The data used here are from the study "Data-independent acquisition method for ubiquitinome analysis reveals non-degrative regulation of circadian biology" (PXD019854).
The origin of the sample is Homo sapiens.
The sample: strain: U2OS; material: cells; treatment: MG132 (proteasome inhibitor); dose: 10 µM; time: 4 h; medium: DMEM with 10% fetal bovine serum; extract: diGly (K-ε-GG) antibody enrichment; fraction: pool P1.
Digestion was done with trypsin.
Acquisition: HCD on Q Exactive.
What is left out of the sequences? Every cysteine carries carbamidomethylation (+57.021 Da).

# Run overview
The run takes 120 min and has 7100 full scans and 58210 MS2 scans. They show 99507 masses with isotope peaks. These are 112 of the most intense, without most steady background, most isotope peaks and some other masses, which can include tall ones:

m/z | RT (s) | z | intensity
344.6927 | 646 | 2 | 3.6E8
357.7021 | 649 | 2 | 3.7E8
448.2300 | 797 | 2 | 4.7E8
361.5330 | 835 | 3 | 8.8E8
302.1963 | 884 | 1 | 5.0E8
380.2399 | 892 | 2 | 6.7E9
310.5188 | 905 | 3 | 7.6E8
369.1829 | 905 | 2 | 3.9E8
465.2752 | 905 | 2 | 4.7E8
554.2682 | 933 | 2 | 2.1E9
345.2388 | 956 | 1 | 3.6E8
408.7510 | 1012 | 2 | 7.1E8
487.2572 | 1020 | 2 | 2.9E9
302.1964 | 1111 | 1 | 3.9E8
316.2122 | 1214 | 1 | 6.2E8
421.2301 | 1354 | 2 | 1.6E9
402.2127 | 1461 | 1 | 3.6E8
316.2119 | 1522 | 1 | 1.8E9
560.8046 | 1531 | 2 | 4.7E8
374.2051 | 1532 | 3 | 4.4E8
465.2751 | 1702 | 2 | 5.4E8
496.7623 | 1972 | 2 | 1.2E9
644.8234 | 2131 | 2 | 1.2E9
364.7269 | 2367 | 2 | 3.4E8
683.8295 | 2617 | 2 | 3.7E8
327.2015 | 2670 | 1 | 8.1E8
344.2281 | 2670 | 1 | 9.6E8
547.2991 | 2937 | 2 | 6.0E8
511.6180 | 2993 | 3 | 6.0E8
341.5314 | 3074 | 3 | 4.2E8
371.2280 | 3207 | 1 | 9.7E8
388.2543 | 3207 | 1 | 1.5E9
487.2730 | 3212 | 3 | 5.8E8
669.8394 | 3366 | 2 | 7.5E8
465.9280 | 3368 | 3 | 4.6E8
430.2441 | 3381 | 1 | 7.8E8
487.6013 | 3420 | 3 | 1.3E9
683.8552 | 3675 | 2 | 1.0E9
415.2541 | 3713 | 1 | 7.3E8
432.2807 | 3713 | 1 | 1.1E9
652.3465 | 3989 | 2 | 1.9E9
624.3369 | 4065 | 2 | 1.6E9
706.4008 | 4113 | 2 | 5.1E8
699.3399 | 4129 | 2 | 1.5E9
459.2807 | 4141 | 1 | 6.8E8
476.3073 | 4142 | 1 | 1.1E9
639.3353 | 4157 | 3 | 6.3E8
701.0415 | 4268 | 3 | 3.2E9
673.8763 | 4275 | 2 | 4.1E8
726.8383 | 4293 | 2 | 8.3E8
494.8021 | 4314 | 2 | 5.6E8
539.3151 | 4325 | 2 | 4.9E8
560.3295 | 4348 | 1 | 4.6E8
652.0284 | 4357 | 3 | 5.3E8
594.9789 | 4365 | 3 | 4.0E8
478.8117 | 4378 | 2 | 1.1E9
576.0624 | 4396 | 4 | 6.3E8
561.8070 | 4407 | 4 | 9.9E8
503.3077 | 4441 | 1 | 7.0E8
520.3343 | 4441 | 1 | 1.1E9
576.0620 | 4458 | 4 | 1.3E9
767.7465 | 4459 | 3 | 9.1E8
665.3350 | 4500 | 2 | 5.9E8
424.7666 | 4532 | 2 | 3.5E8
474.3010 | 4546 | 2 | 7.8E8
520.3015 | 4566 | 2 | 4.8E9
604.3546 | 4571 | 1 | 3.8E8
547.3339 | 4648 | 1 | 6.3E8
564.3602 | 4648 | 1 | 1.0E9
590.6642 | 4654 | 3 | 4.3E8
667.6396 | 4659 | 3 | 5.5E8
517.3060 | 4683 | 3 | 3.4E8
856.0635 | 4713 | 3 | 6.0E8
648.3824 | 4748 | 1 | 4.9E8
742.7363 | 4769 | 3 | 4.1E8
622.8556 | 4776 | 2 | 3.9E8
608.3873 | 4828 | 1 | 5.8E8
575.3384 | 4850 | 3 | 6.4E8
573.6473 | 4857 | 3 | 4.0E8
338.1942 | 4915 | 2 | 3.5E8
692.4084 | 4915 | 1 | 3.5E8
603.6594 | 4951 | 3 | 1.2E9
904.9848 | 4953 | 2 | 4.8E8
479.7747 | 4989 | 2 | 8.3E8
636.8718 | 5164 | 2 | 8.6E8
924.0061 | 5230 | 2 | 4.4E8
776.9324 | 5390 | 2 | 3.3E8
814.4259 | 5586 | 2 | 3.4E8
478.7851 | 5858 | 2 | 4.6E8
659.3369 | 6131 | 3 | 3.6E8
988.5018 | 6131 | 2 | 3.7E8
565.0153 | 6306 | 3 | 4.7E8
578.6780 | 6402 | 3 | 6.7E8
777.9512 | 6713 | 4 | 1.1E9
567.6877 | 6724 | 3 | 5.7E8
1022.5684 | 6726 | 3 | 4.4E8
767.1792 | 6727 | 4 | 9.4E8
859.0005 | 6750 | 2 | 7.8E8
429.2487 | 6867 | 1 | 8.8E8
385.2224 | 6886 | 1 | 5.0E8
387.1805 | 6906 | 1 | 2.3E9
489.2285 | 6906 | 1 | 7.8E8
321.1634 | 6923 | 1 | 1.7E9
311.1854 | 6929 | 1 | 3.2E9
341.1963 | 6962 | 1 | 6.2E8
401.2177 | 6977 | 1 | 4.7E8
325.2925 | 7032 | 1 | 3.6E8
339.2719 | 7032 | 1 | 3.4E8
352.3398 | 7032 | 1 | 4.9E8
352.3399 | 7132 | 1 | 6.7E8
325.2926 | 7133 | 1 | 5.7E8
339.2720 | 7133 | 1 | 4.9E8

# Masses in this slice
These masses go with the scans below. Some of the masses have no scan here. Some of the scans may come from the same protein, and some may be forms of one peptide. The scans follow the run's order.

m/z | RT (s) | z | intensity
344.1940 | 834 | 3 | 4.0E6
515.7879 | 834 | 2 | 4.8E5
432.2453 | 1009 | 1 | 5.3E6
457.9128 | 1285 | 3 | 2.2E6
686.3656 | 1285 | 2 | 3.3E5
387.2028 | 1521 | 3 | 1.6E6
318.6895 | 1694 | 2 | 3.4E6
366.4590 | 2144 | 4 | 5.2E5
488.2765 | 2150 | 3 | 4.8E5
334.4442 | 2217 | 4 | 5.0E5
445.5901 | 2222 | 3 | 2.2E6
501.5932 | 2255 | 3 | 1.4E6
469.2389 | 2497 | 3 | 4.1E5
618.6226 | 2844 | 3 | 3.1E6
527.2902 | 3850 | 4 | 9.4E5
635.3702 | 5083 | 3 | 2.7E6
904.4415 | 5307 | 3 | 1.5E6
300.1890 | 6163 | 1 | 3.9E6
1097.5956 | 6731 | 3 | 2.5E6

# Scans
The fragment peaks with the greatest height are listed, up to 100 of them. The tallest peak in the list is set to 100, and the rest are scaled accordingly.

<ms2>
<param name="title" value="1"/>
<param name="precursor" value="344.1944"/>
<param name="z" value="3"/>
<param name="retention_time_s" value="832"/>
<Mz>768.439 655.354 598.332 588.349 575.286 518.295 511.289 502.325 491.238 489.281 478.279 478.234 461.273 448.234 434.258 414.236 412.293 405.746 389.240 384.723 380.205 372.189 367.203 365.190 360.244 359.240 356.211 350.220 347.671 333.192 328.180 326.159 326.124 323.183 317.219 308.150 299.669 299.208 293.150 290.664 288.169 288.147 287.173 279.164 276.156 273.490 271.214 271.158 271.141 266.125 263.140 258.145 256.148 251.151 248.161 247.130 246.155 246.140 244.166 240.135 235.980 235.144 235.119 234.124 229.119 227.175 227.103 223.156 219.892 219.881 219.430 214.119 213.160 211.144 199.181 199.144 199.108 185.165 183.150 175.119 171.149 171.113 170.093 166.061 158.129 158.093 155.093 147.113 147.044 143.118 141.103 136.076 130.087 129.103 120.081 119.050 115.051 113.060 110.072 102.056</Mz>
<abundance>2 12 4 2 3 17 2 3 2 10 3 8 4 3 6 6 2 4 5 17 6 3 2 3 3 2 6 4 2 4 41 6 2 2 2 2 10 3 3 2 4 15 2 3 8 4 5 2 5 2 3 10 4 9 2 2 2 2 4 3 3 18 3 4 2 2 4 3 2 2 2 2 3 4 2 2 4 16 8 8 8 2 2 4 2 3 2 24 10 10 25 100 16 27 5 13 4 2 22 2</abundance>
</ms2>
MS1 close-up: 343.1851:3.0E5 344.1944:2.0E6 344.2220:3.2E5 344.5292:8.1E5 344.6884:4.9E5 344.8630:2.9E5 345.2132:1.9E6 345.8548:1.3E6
Likeliest peptide: YVLHK[GG]EK
Confidence in the match: near certain, 99%
From: Extracellular matrix organizing protein FRAS1 (FRAS1, Q86XX4)
Marked peaks:
102.056 → immonium E
110.072 → immonium H
129.103 → y1-H2O
130.087 → y1-NH3
136.076 → immonium Y
147.113 → y1
185.165 → internal VL-CO
213.160 → internal VL
223.156 → internal LH-CO
235.144 → a2
251.151 → internal LH
258.145 → y2-H2O
263.140 → b2
276.156 → y2
328.180 → y4++
350.220 → internal VLH
372.189 → internal K[GG]E
380.205 → internal HK[GG]
384.723 → y5++
434.258 → y6++
518.295 → y3
655.354 → y4
768.439 → y5

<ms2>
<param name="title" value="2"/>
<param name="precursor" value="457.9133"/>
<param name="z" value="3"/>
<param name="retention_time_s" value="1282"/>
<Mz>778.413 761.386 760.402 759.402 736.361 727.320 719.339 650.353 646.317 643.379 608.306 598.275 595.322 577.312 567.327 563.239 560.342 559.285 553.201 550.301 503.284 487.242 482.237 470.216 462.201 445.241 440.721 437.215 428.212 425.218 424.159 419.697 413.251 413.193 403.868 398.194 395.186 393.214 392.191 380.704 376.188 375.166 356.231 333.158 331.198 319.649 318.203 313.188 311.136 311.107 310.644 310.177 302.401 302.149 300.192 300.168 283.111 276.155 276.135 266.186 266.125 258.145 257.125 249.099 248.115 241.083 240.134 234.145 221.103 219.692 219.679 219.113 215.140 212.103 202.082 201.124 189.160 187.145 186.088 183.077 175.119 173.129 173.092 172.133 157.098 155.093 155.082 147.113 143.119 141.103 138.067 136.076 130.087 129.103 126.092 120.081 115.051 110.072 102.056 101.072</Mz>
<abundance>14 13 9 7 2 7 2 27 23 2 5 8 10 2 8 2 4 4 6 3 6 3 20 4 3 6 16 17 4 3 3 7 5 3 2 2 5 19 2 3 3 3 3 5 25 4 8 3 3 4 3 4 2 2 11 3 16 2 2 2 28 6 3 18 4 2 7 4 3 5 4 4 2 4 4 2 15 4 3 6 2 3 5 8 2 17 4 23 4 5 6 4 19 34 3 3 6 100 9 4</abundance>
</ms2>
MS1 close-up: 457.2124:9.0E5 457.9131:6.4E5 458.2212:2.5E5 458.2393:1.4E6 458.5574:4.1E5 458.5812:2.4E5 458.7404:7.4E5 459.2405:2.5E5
Likeliest peptide: EAGK[GG]ILSNNPSK
Confidence in the match: near certain, 99%
From: Glutathione synthetase (GSS, P48637)
Marked peaks:
102.056 → a1
129.103 → y1-H2O
130.087 → y1-NH3
147.113 → y1
157.098 → y3-H2O++
173.092 → a2
183.077 → b2-H2O
234.145 → y2
313.188 → y3-H2O
331.198 → y3
413.251 → internal GK[GG]I
428.212 → y4-NH3
445.241 → y4
482.237 → b4-H2O
559.285 → y5
595.322 → b5-H2O
646.317 → y6
759.402 → y7

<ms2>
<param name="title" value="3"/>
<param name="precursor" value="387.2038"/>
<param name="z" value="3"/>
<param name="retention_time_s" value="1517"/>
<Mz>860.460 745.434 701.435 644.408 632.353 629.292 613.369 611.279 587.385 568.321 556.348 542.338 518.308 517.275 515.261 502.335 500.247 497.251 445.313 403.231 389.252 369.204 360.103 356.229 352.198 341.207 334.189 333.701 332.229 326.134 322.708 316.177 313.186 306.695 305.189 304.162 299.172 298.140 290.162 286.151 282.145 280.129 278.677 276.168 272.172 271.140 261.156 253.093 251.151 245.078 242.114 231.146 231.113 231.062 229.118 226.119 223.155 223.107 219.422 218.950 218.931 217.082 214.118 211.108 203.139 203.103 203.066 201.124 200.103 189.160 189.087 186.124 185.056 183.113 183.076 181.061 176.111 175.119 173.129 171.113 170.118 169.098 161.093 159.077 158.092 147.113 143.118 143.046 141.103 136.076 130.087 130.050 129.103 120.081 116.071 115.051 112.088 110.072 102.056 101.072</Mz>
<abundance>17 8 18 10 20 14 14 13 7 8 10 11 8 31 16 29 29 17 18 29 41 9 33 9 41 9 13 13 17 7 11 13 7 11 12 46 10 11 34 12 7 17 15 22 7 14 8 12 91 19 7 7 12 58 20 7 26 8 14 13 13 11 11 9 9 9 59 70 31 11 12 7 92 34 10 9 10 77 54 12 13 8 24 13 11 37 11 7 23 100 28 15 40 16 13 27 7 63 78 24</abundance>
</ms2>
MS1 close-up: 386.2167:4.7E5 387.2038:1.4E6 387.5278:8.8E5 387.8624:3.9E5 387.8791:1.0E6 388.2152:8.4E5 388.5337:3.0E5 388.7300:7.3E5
Likeliest peptide: DDEVAQLK[GG]K
Confidence in the match: very likely, 90%
From: L-lactate dehydrogenase B chain (LDHB, P07195)
Marked peaks:
101.072 → immonium Q
102.056 → immonium E
129.103 → y1-H2O
130.087 → y1-NH3
147.113 → y1
203.066 → a2
231.062 → b2
360.103 → b3
389.252 → y2
502.335 → y3
613.369 → y4-NH3
701.435 → y5

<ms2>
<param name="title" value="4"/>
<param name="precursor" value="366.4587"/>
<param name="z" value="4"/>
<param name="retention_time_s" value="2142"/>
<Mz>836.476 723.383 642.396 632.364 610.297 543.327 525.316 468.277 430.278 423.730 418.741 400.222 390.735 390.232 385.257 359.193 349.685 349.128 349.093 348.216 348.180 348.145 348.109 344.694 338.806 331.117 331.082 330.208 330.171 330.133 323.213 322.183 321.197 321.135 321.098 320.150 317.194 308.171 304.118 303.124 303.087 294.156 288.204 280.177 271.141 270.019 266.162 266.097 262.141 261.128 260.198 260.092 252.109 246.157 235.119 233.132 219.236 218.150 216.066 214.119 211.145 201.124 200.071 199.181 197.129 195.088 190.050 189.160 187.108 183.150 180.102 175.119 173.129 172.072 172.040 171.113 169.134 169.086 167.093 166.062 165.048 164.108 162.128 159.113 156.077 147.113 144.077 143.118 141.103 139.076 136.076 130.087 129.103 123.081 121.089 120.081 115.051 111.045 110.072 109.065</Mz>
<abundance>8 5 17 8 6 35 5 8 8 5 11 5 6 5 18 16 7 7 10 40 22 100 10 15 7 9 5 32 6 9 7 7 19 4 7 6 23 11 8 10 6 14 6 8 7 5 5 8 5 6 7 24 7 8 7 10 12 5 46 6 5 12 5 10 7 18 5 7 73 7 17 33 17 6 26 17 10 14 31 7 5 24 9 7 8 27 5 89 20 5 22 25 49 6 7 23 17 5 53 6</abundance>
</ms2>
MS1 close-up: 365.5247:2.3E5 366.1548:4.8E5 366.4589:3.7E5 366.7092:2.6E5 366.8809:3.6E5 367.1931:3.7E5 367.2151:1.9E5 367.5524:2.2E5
Likeliest peptide: AVDK[GG]VGHVGTPLR
Confidence in the match: near certain, 99%
From: Extracellular matrix organizing protein FRAS1 (FRAS1, Q86XX4)
Marked peaks:
110.072 → immonium H
143.118 → a2
171.113 → b2
175.119 → y1
288.204 → y2
294.156 → internal VGH
385.257 → y3
390.232 → y7++
418.741 → y8++
468.277 → y9++
525.316 → y5-H2O
543.327 → y5
642.396 → y6
836.476 → y8

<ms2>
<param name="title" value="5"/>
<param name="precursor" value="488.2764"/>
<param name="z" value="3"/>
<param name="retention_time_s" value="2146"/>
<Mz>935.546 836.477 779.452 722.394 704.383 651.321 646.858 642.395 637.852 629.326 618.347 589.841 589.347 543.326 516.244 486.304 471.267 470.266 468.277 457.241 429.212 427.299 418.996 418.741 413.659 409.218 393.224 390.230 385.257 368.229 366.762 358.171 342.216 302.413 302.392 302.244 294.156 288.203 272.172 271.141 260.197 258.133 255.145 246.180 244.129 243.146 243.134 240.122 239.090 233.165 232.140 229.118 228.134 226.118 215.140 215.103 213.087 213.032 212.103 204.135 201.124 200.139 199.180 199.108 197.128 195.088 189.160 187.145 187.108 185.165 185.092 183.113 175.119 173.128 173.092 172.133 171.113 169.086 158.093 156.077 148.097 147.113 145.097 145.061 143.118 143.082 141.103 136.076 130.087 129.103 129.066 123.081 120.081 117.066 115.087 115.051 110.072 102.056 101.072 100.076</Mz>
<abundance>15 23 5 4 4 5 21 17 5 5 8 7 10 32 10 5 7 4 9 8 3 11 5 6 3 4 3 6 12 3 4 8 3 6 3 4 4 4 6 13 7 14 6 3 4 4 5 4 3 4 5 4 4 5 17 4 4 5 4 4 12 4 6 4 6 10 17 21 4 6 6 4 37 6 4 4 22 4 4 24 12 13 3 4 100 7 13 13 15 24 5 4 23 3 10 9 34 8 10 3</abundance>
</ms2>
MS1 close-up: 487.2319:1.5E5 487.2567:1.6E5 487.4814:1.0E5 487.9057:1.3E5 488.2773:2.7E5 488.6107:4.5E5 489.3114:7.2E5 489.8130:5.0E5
Same neutral mass as scan 4, in a different charge state and at about the same time. The peaks in common include that scan's y2, y3, y5, y6, y7++, y8, y8++ and y9++.
Likeliest peptide: AVDK[GG]VGHVGTPLR
Confidence in the match: near certain, 99%
From: Extracellular matrix organizing protein FRAS1 (FRAS1, Q86XX4)
Marked peaks:
110.072 → immonium H
143.118 → a2
158.093 → y1-NH3
171.113 → b2
175.119 → y1
288.203 → y2
294.156 → internal VGH
368.229 → y3-NH3
385.257 → y3
390.230 → y7++
393.224 → internal VGHV
418.741 → y8++
457.241 → internal VDK[GG]
468.277 → y9++
486.304 → y4
543.326 → y5
589.347 → y10++
637.852 → y11-H2O++
642.395 → y6
646.858 → y11++
779.452 → y7
836.477 → y8
935.546 → y9

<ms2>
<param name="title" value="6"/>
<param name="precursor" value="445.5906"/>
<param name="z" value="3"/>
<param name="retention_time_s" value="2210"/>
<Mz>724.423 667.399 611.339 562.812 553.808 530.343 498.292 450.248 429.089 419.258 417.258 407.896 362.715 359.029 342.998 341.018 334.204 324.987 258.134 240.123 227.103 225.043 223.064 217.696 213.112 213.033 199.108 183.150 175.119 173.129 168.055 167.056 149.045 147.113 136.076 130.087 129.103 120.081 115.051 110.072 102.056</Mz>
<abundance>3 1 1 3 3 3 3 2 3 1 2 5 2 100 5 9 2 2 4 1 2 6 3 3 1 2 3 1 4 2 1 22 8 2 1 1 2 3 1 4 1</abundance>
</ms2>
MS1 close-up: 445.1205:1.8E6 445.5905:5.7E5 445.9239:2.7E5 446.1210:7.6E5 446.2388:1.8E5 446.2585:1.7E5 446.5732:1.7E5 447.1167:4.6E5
Likeliest peptide: LPEGTLGHIK[GG]R
Confidence in the match: very likely, 90%
From: Patatin-like phospholipase domain-containing protein 6 (PNPLA6, Q8IY17)
Marked peaks:
102.056 → immonium E
110.072 → immonium H
175.119 → y1
183.150 → a2
334.204 → y4++
362.715 → y5++
407.896 → y10+++
417.258 → y2
419.258 → y6++
498.292 → y8++
530.343 → y3
553.808 → y9-H2O++
562.812 → y9++
611.339 → b6
667.399 → y4
724.423 → y5

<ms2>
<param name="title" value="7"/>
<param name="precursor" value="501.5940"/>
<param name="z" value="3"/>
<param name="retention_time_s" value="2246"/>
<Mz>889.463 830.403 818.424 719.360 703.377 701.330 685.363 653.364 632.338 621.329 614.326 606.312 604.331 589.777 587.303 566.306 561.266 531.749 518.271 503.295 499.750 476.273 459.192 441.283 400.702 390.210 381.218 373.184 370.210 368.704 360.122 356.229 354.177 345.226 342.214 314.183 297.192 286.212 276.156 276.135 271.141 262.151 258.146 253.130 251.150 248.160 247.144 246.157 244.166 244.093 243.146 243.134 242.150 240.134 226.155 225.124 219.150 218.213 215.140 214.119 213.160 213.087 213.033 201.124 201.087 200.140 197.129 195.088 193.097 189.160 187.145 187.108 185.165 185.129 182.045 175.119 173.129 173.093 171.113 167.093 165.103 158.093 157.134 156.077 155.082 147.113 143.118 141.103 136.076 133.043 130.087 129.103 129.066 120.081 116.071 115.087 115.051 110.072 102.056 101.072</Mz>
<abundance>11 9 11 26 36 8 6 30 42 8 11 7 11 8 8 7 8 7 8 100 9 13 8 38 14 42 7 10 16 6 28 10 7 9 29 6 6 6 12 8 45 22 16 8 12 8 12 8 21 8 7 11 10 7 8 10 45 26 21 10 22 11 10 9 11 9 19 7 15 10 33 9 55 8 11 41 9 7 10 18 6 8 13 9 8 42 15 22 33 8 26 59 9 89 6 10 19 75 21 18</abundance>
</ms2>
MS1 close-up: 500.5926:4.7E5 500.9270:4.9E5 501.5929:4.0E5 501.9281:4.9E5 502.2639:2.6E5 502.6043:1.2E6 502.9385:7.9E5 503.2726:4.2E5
Likeliest peptide: VK[GG]VPDM[Oxidation]AEIQSR
Confidence in the match: near certain, 99%
From: Patatin-like phospholipase domain-containing protein 6 (PNPLA6, Q8IY17)
Marked peaks:
101.072 → immonium Q
102.056 → immonium E
158.093 → y1-NH3
175.119 → y1
243.146 → y4-H2O++
262.151 → y2
342.214 → b2
360.122 → internal PDM[Oxidation]
373.184 → y3-NH3
390.210 → y3
400.702 → b6++
441.283 → b3
459.192 → internal VPDM[Oxidation]
499.750 → y9-CH4SO++
503.295 → y4
531.749 → y9++
614.326 → y5-H2O
632.338 → y5
653.364 → b5
685.363 → y6-H2O
703.377 → y6

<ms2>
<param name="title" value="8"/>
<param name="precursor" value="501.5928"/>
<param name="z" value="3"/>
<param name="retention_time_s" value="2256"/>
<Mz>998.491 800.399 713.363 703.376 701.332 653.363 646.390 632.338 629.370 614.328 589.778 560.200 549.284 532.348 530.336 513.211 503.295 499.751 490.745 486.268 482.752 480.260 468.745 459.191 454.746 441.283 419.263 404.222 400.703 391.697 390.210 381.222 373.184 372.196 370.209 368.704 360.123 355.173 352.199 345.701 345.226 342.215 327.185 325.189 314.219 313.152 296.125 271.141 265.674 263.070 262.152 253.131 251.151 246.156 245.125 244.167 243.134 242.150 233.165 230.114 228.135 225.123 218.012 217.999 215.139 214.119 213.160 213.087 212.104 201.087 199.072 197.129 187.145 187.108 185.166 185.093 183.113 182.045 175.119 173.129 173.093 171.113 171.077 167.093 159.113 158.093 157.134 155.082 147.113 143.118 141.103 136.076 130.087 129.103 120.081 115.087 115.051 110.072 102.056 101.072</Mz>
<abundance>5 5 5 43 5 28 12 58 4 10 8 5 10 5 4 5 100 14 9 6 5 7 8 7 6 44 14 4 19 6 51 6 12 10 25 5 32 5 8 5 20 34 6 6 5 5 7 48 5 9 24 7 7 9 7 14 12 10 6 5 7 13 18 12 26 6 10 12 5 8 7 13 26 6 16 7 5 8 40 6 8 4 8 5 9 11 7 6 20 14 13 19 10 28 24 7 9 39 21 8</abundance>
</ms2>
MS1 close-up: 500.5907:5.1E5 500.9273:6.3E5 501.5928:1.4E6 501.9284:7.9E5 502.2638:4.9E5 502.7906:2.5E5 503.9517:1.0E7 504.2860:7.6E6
The same precursor as scan 7 and at about the same time. The peaks in common include scan 7's b5, b6++, y1, y2, y3, y4, y5 and y6.
Likeliest peptide: VK[GG]VPDM[Oxidation]AEIQSR
Confidence in the match: near certain, 99%
From: Patatin-like phospholipase domain-containing protein 6 (PNPLA6, Q8IY17)
Marked peaks:
101.072 → immonium Q
102.056 → immonium E
158.093 → y1-NH3
175.119 → y1
245.125 → y2-NH3
262.152 → y2
314.219 → a2
325.189 → b2-NH3
327.185 → b5++
342.215 → b2
360.123 → internal PDM[Oxidation]
372.196 → y3-H2O
373.184 → y3-NH3
390.210 → y3
391.697 → b6-H2O++
400.703 → b6++
441.283 → b3
459.191 → internal VPDM[Oxidation]
480.260 → precursor-CH4SO+++
486.268 → y4-NH3
503.295 → y4
560.200 → internal PDM[Oxidation]AE
614.328 → y5-H2O
632.338 → y5
653.363 → b5
703.376 → y6
800.399 → b6
998.491 → y9-CH4SO

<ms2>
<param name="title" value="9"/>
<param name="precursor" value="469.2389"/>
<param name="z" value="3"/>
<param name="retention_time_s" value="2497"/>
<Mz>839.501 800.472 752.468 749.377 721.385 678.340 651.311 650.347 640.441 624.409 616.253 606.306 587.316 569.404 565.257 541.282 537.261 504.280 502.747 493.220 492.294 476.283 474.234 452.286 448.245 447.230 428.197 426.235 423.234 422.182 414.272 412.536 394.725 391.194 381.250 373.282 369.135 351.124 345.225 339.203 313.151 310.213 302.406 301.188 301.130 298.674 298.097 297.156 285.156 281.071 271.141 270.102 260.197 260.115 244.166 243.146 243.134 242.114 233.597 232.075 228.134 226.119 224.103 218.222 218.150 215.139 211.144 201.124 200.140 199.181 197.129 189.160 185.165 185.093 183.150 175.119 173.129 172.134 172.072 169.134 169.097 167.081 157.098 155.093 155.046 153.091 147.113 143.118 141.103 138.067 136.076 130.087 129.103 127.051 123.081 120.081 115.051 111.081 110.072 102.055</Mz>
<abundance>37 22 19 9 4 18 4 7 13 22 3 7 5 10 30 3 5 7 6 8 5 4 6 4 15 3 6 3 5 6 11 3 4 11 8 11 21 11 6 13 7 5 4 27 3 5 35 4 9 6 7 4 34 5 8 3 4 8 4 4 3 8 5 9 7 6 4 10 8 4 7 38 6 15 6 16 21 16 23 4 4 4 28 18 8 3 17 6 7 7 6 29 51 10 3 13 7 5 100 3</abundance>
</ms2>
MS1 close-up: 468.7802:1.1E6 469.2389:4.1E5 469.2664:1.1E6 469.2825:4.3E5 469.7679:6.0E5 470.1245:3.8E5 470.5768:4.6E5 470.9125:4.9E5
Likeliest peptide: GNVIEK[GG]M[Oxidation]LTDR
Confidence in the match: toss-up, 60%
From: Patatin-like phospholipase domain-containing protein 6 (PNPLA6, Q8IY17), if the peptide is right
Marked peaks:
102.055 → immonium E
155.046 → b2-NH3
172.072 → b2
175.119 → y1
243.146 → a3
271.141 → b3
391.194 → y3
447.230 → y6++
502.747 → y7-H2O++
504.280 → y4
587.316 → y5-CH4SO
651.311 → y5

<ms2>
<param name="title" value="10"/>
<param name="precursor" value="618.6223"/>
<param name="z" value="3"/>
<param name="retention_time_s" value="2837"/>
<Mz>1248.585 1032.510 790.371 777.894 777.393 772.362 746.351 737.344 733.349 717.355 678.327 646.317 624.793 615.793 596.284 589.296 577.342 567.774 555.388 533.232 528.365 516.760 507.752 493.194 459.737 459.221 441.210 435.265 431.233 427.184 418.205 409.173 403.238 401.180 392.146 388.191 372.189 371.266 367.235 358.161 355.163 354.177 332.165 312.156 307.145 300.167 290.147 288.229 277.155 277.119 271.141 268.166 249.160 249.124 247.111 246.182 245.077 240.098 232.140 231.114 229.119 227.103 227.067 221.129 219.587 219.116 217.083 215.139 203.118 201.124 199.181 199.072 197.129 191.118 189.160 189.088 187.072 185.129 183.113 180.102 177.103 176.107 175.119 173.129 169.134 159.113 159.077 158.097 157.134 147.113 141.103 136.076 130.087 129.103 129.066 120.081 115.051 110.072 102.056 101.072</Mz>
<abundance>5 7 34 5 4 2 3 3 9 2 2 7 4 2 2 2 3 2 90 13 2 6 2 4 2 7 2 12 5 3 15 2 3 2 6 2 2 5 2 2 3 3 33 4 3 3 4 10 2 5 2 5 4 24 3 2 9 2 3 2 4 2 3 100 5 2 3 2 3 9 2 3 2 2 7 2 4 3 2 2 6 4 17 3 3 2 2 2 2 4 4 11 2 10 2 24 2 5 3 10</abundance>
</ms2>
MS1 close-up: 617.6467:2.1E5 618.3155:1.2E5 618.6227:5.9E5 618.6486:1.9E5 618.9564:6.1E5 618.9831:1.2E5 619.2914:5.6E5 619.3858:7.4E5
Likeliest peptide: TFEDISEK[GG]GSLDQDR
Confidence in the match: near certain, 99%
From: Glutathione synthetase (GSS, P48637)
Marked peaks:
101.072 → immonium Q
102.056 → immonium E
120.081 → immonium F
173.129 → internal IS-CO
175.119 → y1
183.113 → internal IS-H2O
189.088 → internal SE-CO
199.072 → internal SE-H2O
201.124 → internal IS
217.083 → internal SE
221.129 → a2
227.067 → internal ED-H2O
229.119 → internal DI
231.114 → b2-H2O
245.077 → internal ED
249.124 → b2
277.119 → internal FE
290.147 → y2
300.167 → internal K[GG]G
354.177 → internal EK[GG]-H2O
358.161 → internal EDI
372.189 → internal EK[GG]
392.146 → internal FED
401.180 → y3-NH3
418.205 → y3
441.210 → internal SEK[GG]-H2O
459.221 → internal SEK[GG]
493.194 → b4
507.752 → y8-H2O++
516.760 → y8++
533.232 → y4
615.793 → y10-H2O++
624.793 → y10++
646.317 → y5
733.349 → y6
772.362 → y7-H2O
790.371 → y7
1032.510 → y8
1248.585 → y10

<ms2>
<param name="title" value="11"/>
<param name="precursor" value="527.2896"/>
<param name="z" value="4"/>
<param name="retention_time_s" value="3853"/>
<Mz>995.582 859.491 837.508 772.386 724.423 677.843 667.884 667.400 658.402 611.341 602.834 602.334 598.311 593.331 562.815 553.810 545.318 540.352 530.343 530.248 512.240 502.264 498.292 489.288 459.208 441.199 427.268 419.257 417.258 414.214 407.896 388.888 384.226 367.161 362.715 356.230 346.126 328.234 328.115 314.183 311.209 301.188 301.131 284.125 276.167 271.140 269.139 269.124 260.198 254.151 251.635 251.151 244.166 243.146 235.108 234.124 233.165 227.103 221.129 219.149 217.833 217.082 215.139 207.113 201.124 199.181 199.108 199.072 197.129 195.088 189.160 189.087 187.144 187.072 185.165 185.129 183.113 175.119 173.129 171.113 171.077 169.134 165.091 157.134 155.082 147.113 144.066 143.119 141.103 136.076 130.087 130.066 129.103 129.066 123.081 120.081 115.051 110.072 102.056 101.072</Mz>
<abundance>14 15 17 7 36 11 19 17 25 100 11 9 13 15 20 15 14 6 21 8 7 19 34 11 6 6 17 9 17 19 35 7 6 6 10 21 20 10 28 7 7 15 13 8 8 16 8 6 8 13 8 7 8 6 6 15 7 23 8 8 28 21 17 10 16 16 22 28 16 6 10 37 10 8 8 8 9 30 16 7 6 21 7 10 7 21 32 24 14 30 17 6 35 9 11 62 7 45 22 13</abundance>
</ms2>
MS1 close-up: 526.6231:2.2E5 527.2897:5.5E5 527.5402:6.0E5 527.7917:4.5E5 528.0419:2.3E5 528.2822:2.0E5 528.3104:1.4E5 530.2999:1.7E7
Against scan 6, this peptide measures about 771.38 Da heavier. The peaks in common include scan 6's y3, y4, y5, y5++, y6++, y8++, y9++ and y10+++.
Likeliest peptide: DTELAK[GG]LPEGTLGHIK[GG]R
Confidence in the match: very likely, 90%
From: Patatin-like phospholipase domain-containing protein 6 (PNPLA6, Q8IY17)
Marked peaks:
102.056 → immonium E
110.072 → immonium H
175.119 → y1
189.087 → a2
199.072 → b2-H2O
217.082 → b2
284.125 → internal PEG
328.115 → b3-H2O
346.126 → b3
362.715 → y5++
407.896 → y10+++
417.258 → y2
419.257 → y6++
427.268 → internal LAK[GG]
441.199 → b4-H2O
459.208 → b4
489.288 → y8-H2O++
498.292 → y8++
512.240 → b5-H2O
530.248 → b5
530.343 → y3
540.352 → internal LAK[GG]L
553.810 → y9-H2O++
562.815 → y9++
602.334 → y10-H2O++
602.834 → y10-H2O++ 13C
611.341 → y10++
667.400 → y4
667.884 → y11++
724.423 → y5
772.386 → b6
837.508 → y6
995.582 → y8

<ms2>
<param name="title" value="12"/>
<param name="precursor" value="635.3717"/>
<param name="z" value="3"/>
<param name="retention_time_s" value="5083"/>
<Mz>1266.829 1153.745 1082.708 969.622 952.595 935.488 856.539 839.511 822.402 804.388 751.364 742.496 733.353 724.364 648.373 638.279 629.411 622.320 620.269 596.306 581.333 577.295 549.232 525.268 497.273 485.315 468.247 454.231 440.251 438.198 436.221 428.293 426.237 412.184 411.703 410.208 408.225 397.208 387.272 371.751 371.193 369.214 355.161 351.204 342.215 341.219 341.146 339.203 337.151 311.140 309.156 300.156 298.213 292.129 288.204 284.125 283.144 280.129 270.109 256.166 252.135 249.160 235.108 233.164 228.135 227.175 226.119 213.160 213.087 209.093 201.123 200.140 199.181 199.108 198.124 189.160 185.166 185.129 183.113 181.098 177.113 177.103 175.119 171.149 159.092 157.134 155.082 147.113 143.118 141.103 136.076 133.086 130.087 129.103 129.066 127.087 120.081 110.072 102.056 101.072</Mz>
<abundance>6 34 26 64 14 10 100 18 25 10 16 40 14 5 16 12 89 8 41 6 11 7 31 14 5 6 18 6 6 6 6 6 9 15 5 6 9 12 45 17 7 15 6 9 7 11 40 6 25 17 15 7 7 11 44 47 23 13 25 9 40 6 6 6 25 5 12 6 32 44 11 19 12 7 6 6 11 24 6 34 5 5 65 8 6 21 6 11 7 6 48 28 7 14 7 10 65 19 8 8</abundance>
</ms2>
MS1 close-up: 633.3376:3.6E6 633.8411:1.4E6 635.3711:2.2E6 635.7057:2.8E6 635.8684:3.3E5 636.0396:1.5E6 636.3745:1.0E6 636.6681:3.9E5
Likeliest peptide: EPAGPDAIAILNIK[GG]VIR
Confidence in the match: near certain, 99%
From: Extracellular matrix organizing protein FRAS1 (FRAS1, Q86XX4)
Marked peaks:
101.072 → internal AG-CO
102.056 → a1
127.087 → internal GP-CO
129.066 → internal AG
155.082 → internal GP
157.134 → internal AI-CO
175.119 → y1
185.129 → internal AI
185.166 → internal VI-CO
199.108 → a2
199.181 → internal IL-CO
200.140 → internal LN-CO
209.093 → b2-H2O
213.087 → internal PD
213.160 → internal VI
226.119 → internal PAG
227.175 → internal IL
228.135 → internal LN
256.166 → internal AIA
270.109 → internal GPD
280.129 → b3-H2O
284.125 → internal PDA
288.204 → y2
298.213 → internal IAI
300.156 → internal DAI
337.151 → b4-H2O
341.146 → internal AGPD
341.219 → internal ILN
342.215 → internal K[GG]V
355.161 → b4
371.193 → internal DAIA
371.751 → y5++
387.272 → y3
397.208 → internal PDAI
438.198 → internal PAGPD
468.247 → internal PDAIA
485.315 → y7++
549.232 → b6-H2O
581.333 → internal PDAIAI
620.269 → b7-H2O
629.411 → y4
638.279 → b7
733.353 → b8-H2O
742.496 → y5
751.364 → b8
804.388 → b9-H2O
822.402 → b9
839.511 → y15++
856.539 → y6
935.488 → b10
952.595 → y7-NH3
969.622 → y7
1082.708 → y8
1153.745 → y9
1266.829 → y10

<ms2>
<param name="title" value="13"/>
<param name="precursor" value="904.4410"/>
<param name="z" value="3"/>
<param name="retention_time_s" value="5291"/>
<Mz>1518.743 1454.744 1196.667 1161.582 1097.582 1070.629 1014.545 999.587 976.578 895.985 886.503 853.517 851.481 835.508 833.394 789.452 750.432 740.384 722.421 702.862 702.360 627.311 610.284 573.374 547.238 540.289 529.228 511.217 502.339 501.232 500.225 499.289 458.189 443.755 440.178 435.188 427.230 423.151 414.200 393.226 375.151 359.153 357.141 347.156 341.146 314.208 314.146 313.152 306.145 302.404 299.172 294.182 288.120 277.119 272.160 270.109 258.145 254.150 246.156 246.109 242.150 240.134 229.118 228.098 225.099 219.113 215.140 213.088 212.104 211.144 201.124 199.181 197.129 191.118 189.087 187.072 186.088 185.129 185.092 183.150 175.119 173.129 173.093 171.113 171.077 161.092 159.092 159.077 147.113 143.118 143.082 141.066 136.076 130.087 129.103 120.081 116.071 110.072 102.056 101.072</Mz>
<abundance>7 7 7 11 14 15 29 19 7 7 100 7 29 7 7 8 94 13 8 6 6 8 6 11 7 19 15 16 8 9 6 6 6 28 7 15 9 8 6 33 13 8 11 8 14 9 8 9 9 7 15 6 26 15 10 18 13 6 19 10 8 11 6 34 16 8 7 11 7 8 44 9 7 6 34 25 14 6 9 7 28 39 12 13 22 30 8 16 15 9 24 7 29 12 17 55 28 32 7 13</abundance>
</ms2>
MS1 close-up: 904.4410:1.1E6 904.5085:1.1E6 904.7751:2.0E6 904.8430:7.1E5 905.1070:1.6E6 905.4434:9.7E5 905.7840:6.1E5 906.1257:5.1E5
Likeliest peptide: STGETAVSAFEIDK[GG]M[Oxidation]YTPLFFAR
Confidence in the match: near certain, 99%
From: F-box only protein 9 (FBXO9, Q9UK97)
Marked peaks:
102.056 → immonium E
120.081 → immonium F
136.076 → immonium Y
161.092 → a2
171.077 → b2-H2O
175.119 → y1
189.087 → b2
228.098 → b3-H2O
240.134 → internal AVS-H2O
246.109 → b3
246.156 → y2
254.150 → internal TAV-H2O
258.145 → internal AVS
270.109 → internal TGE-H2O
272.160 → internal TAV
288.120 → internal TGE
306.145 → internal SAF
347.156 → a4
357.141 → b4-H2O
375.151 → b4
393.226 → y3
435.188 → internal SAFE
458.189 → b5-H2O
529.228 → b6-H2O
540.289 → y4
547.238 → b6
702.360 → y10++
702.862 → y10++ 13C
750.432 → y6
851.481 → y7
1014.545 → y8
1097.582 → y9-CH4SO
1161.582 → y9
1454.744 → y11-CH4SO
1518.743 → y11

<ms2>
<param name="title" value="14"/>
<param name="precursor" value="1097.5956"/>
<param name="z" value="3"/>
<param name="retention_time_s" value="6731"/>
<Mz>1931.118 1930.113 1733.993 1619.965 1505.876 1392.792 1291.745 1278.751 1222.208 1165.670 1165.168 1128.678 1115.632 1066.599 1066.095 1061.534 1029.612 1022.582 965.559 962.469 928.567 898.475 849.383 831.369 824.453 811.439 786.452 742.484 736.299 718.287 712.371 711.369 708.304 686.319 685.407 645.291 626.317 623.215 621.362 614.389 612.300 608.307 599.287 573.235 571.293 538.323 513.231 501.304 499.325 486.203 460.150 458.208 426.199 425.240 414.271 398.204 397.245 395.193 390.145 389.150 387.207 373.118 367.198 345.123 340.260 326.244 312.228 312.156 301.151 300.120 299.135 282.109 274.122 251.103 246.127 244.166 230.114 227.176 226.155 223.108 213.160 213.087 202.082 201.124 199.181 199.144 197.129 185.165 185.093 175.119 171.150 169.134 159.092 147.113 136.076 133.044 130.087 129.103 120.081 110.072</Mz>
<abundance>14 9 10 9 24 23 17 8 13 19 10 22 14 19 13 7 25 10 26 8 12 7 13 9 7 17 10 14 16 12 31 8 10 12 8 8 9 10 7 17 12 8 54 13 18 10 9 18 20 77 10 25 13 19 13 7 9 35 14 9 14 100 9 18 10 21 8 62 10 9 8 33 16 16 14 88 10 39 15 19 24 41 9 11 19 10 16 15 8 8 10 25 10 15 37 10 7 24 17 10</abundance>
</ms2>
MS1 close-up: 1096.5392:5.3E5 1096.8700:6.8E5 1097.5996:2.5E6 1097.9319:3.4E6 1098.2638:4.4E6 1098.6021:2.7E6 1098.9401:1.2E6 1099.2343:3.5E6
Likeliest peptide: YSPDCIIIVVSNPVDILTYVTWKLSGLPK
Confidence in the match: near certain, 99%
From: L-lactate dehydrogenase B chain (LDHB, P07195)
Marked peaks:
129.103 → y1-H2O
130.087 → y1-NH3
133.044 → immonium C(cam)
136.076 → immonium Y
147.113 → y1
159.092 → immonium W
223.108 → a2
226.155 → y2-H2O
244.166 → y2
251.103 → b2
282.109 → internal SPD-H2O
299.135 → internal SNP
300.120 → internal SPD
301.151 → internal VSN
312.156 → internal PVD
312.228 → internal IVV
326.244 → internal IIV
340.260 → internal III
373.118 → internal PDC
387.207 → internal CII
389.150 → internal DCI
397.245 → y4-NH3
398.204 → internal VSNP
414.271 → y4
425.240 → internal PVDI
426.199 → internal NPVD
460.150 → internal SPDC
486.203 → internal PDCI
501.304 → y5
538.323 → internal PVDIL
599.287 → internal PDCII
614.389 → y6
623.215 → b5
708.304 → a6
712.371 → internal PDCIII
718.287 → b6-H2O
736.299 → b6
742.484 → y7
831.369 → b7-H2O
849.383 → b7
928.567 → y8
962.469 → b8
965.559 → y17++
1022.582 → y18++
1029.612 → y9
1061.534 → b9
1066.095 → y19++
1066.599 → y19++ 13C
1115.632 → y20++
1128.678 → y10
1165.168 → y21++
1165.670 → y21++ 13C
1291.745 → y11
1392.792 → y12
1505.876 → y13
1733.993 → y15
1930.113 → y17
1931.118 → y17 13C

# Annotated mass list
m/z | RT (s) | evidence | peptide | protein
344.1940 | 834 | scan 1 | YVLHK[GG]EK | FRAS1
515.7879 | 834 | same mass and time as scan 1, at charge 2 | YVLHK[GG]EK | FRAS1
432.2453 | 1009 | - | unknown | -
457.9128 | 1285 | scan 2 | EAGK[GG]ILSNNPSK | GSS
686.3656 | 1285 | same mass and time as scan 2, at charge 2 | EAGK[GG]ILSNNPSK | GSS
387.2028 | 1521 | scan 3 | DDEVAQLK[GG]K | LDHB
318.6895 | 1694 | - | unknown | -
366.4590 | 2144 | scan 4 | AVDK[GG]VGHVGTPLR | FRAS1
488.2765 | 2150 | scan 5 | AVDK[GG]VGHVGTPLR | FRAS1
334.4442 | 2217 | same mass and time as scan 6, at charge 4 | LPEGTLGHIK[GG]R | PNPLA6
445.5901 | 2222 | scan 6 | LPEGTLGHIK[GG]R | PNPLA6
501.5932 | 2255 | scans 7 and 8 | VK[GG]VPDM[Oxidation]AEIQSR | PNPLA6
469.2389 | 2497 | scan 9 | GNVIEK[GG]M[Oxidation]LTDR (uncertain) | PNPLA6, if the peptide is right
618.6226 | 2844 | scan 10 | TFEDISEK[GG]GSLDQDR | GSS
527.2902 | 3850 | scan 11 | DTELAK[GG]LPEGTLGHIK[GG]R | PNPLA6
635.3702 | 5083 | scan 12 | EPAGPDAIAILNIK[GG]VIR | FRAS1
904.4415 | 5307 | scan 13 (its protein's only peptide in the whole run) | STGETAVSAFEIDK[GG]M[Oxidation]YTPLFFAR | FBXO9 (rests on one peptide)
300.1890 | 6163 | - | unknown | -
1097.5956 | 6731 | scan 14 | YSPDCIIIVVSNPVDILTYVTWKLSGLPK | LDHB

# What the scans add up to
- Scans 1, 4, 5 and 12: 3 peptides of Extracellular matrix organizing protein FRAS1 (FRAS1, Q86XX4). These scans cover residues 2517-2523, 3049-3065 and 3275-3287 of its 4008 residues.
- Scans 2 and 10: 2 peptides of Glutathione synthetase (GSS, P48637). These scans cover residues 175-186 and 238-252 of its 474 residues.
- Scans 3 and 14: 2 peptides of L-lactate dehydrogenase B chain (LDHB, P07195). These scans cover residues 128-156 and 311-319 of its 334 residues.
- Scans 6, 7, 8 and 11: 3 peptides of Patatin-like phospholipase domain-containing protein 6 (PNPLA6, Q8IY17). These scans cover residues 717-733 and 1191-1202 of its 1375 residues. Scan 9 may belong here too.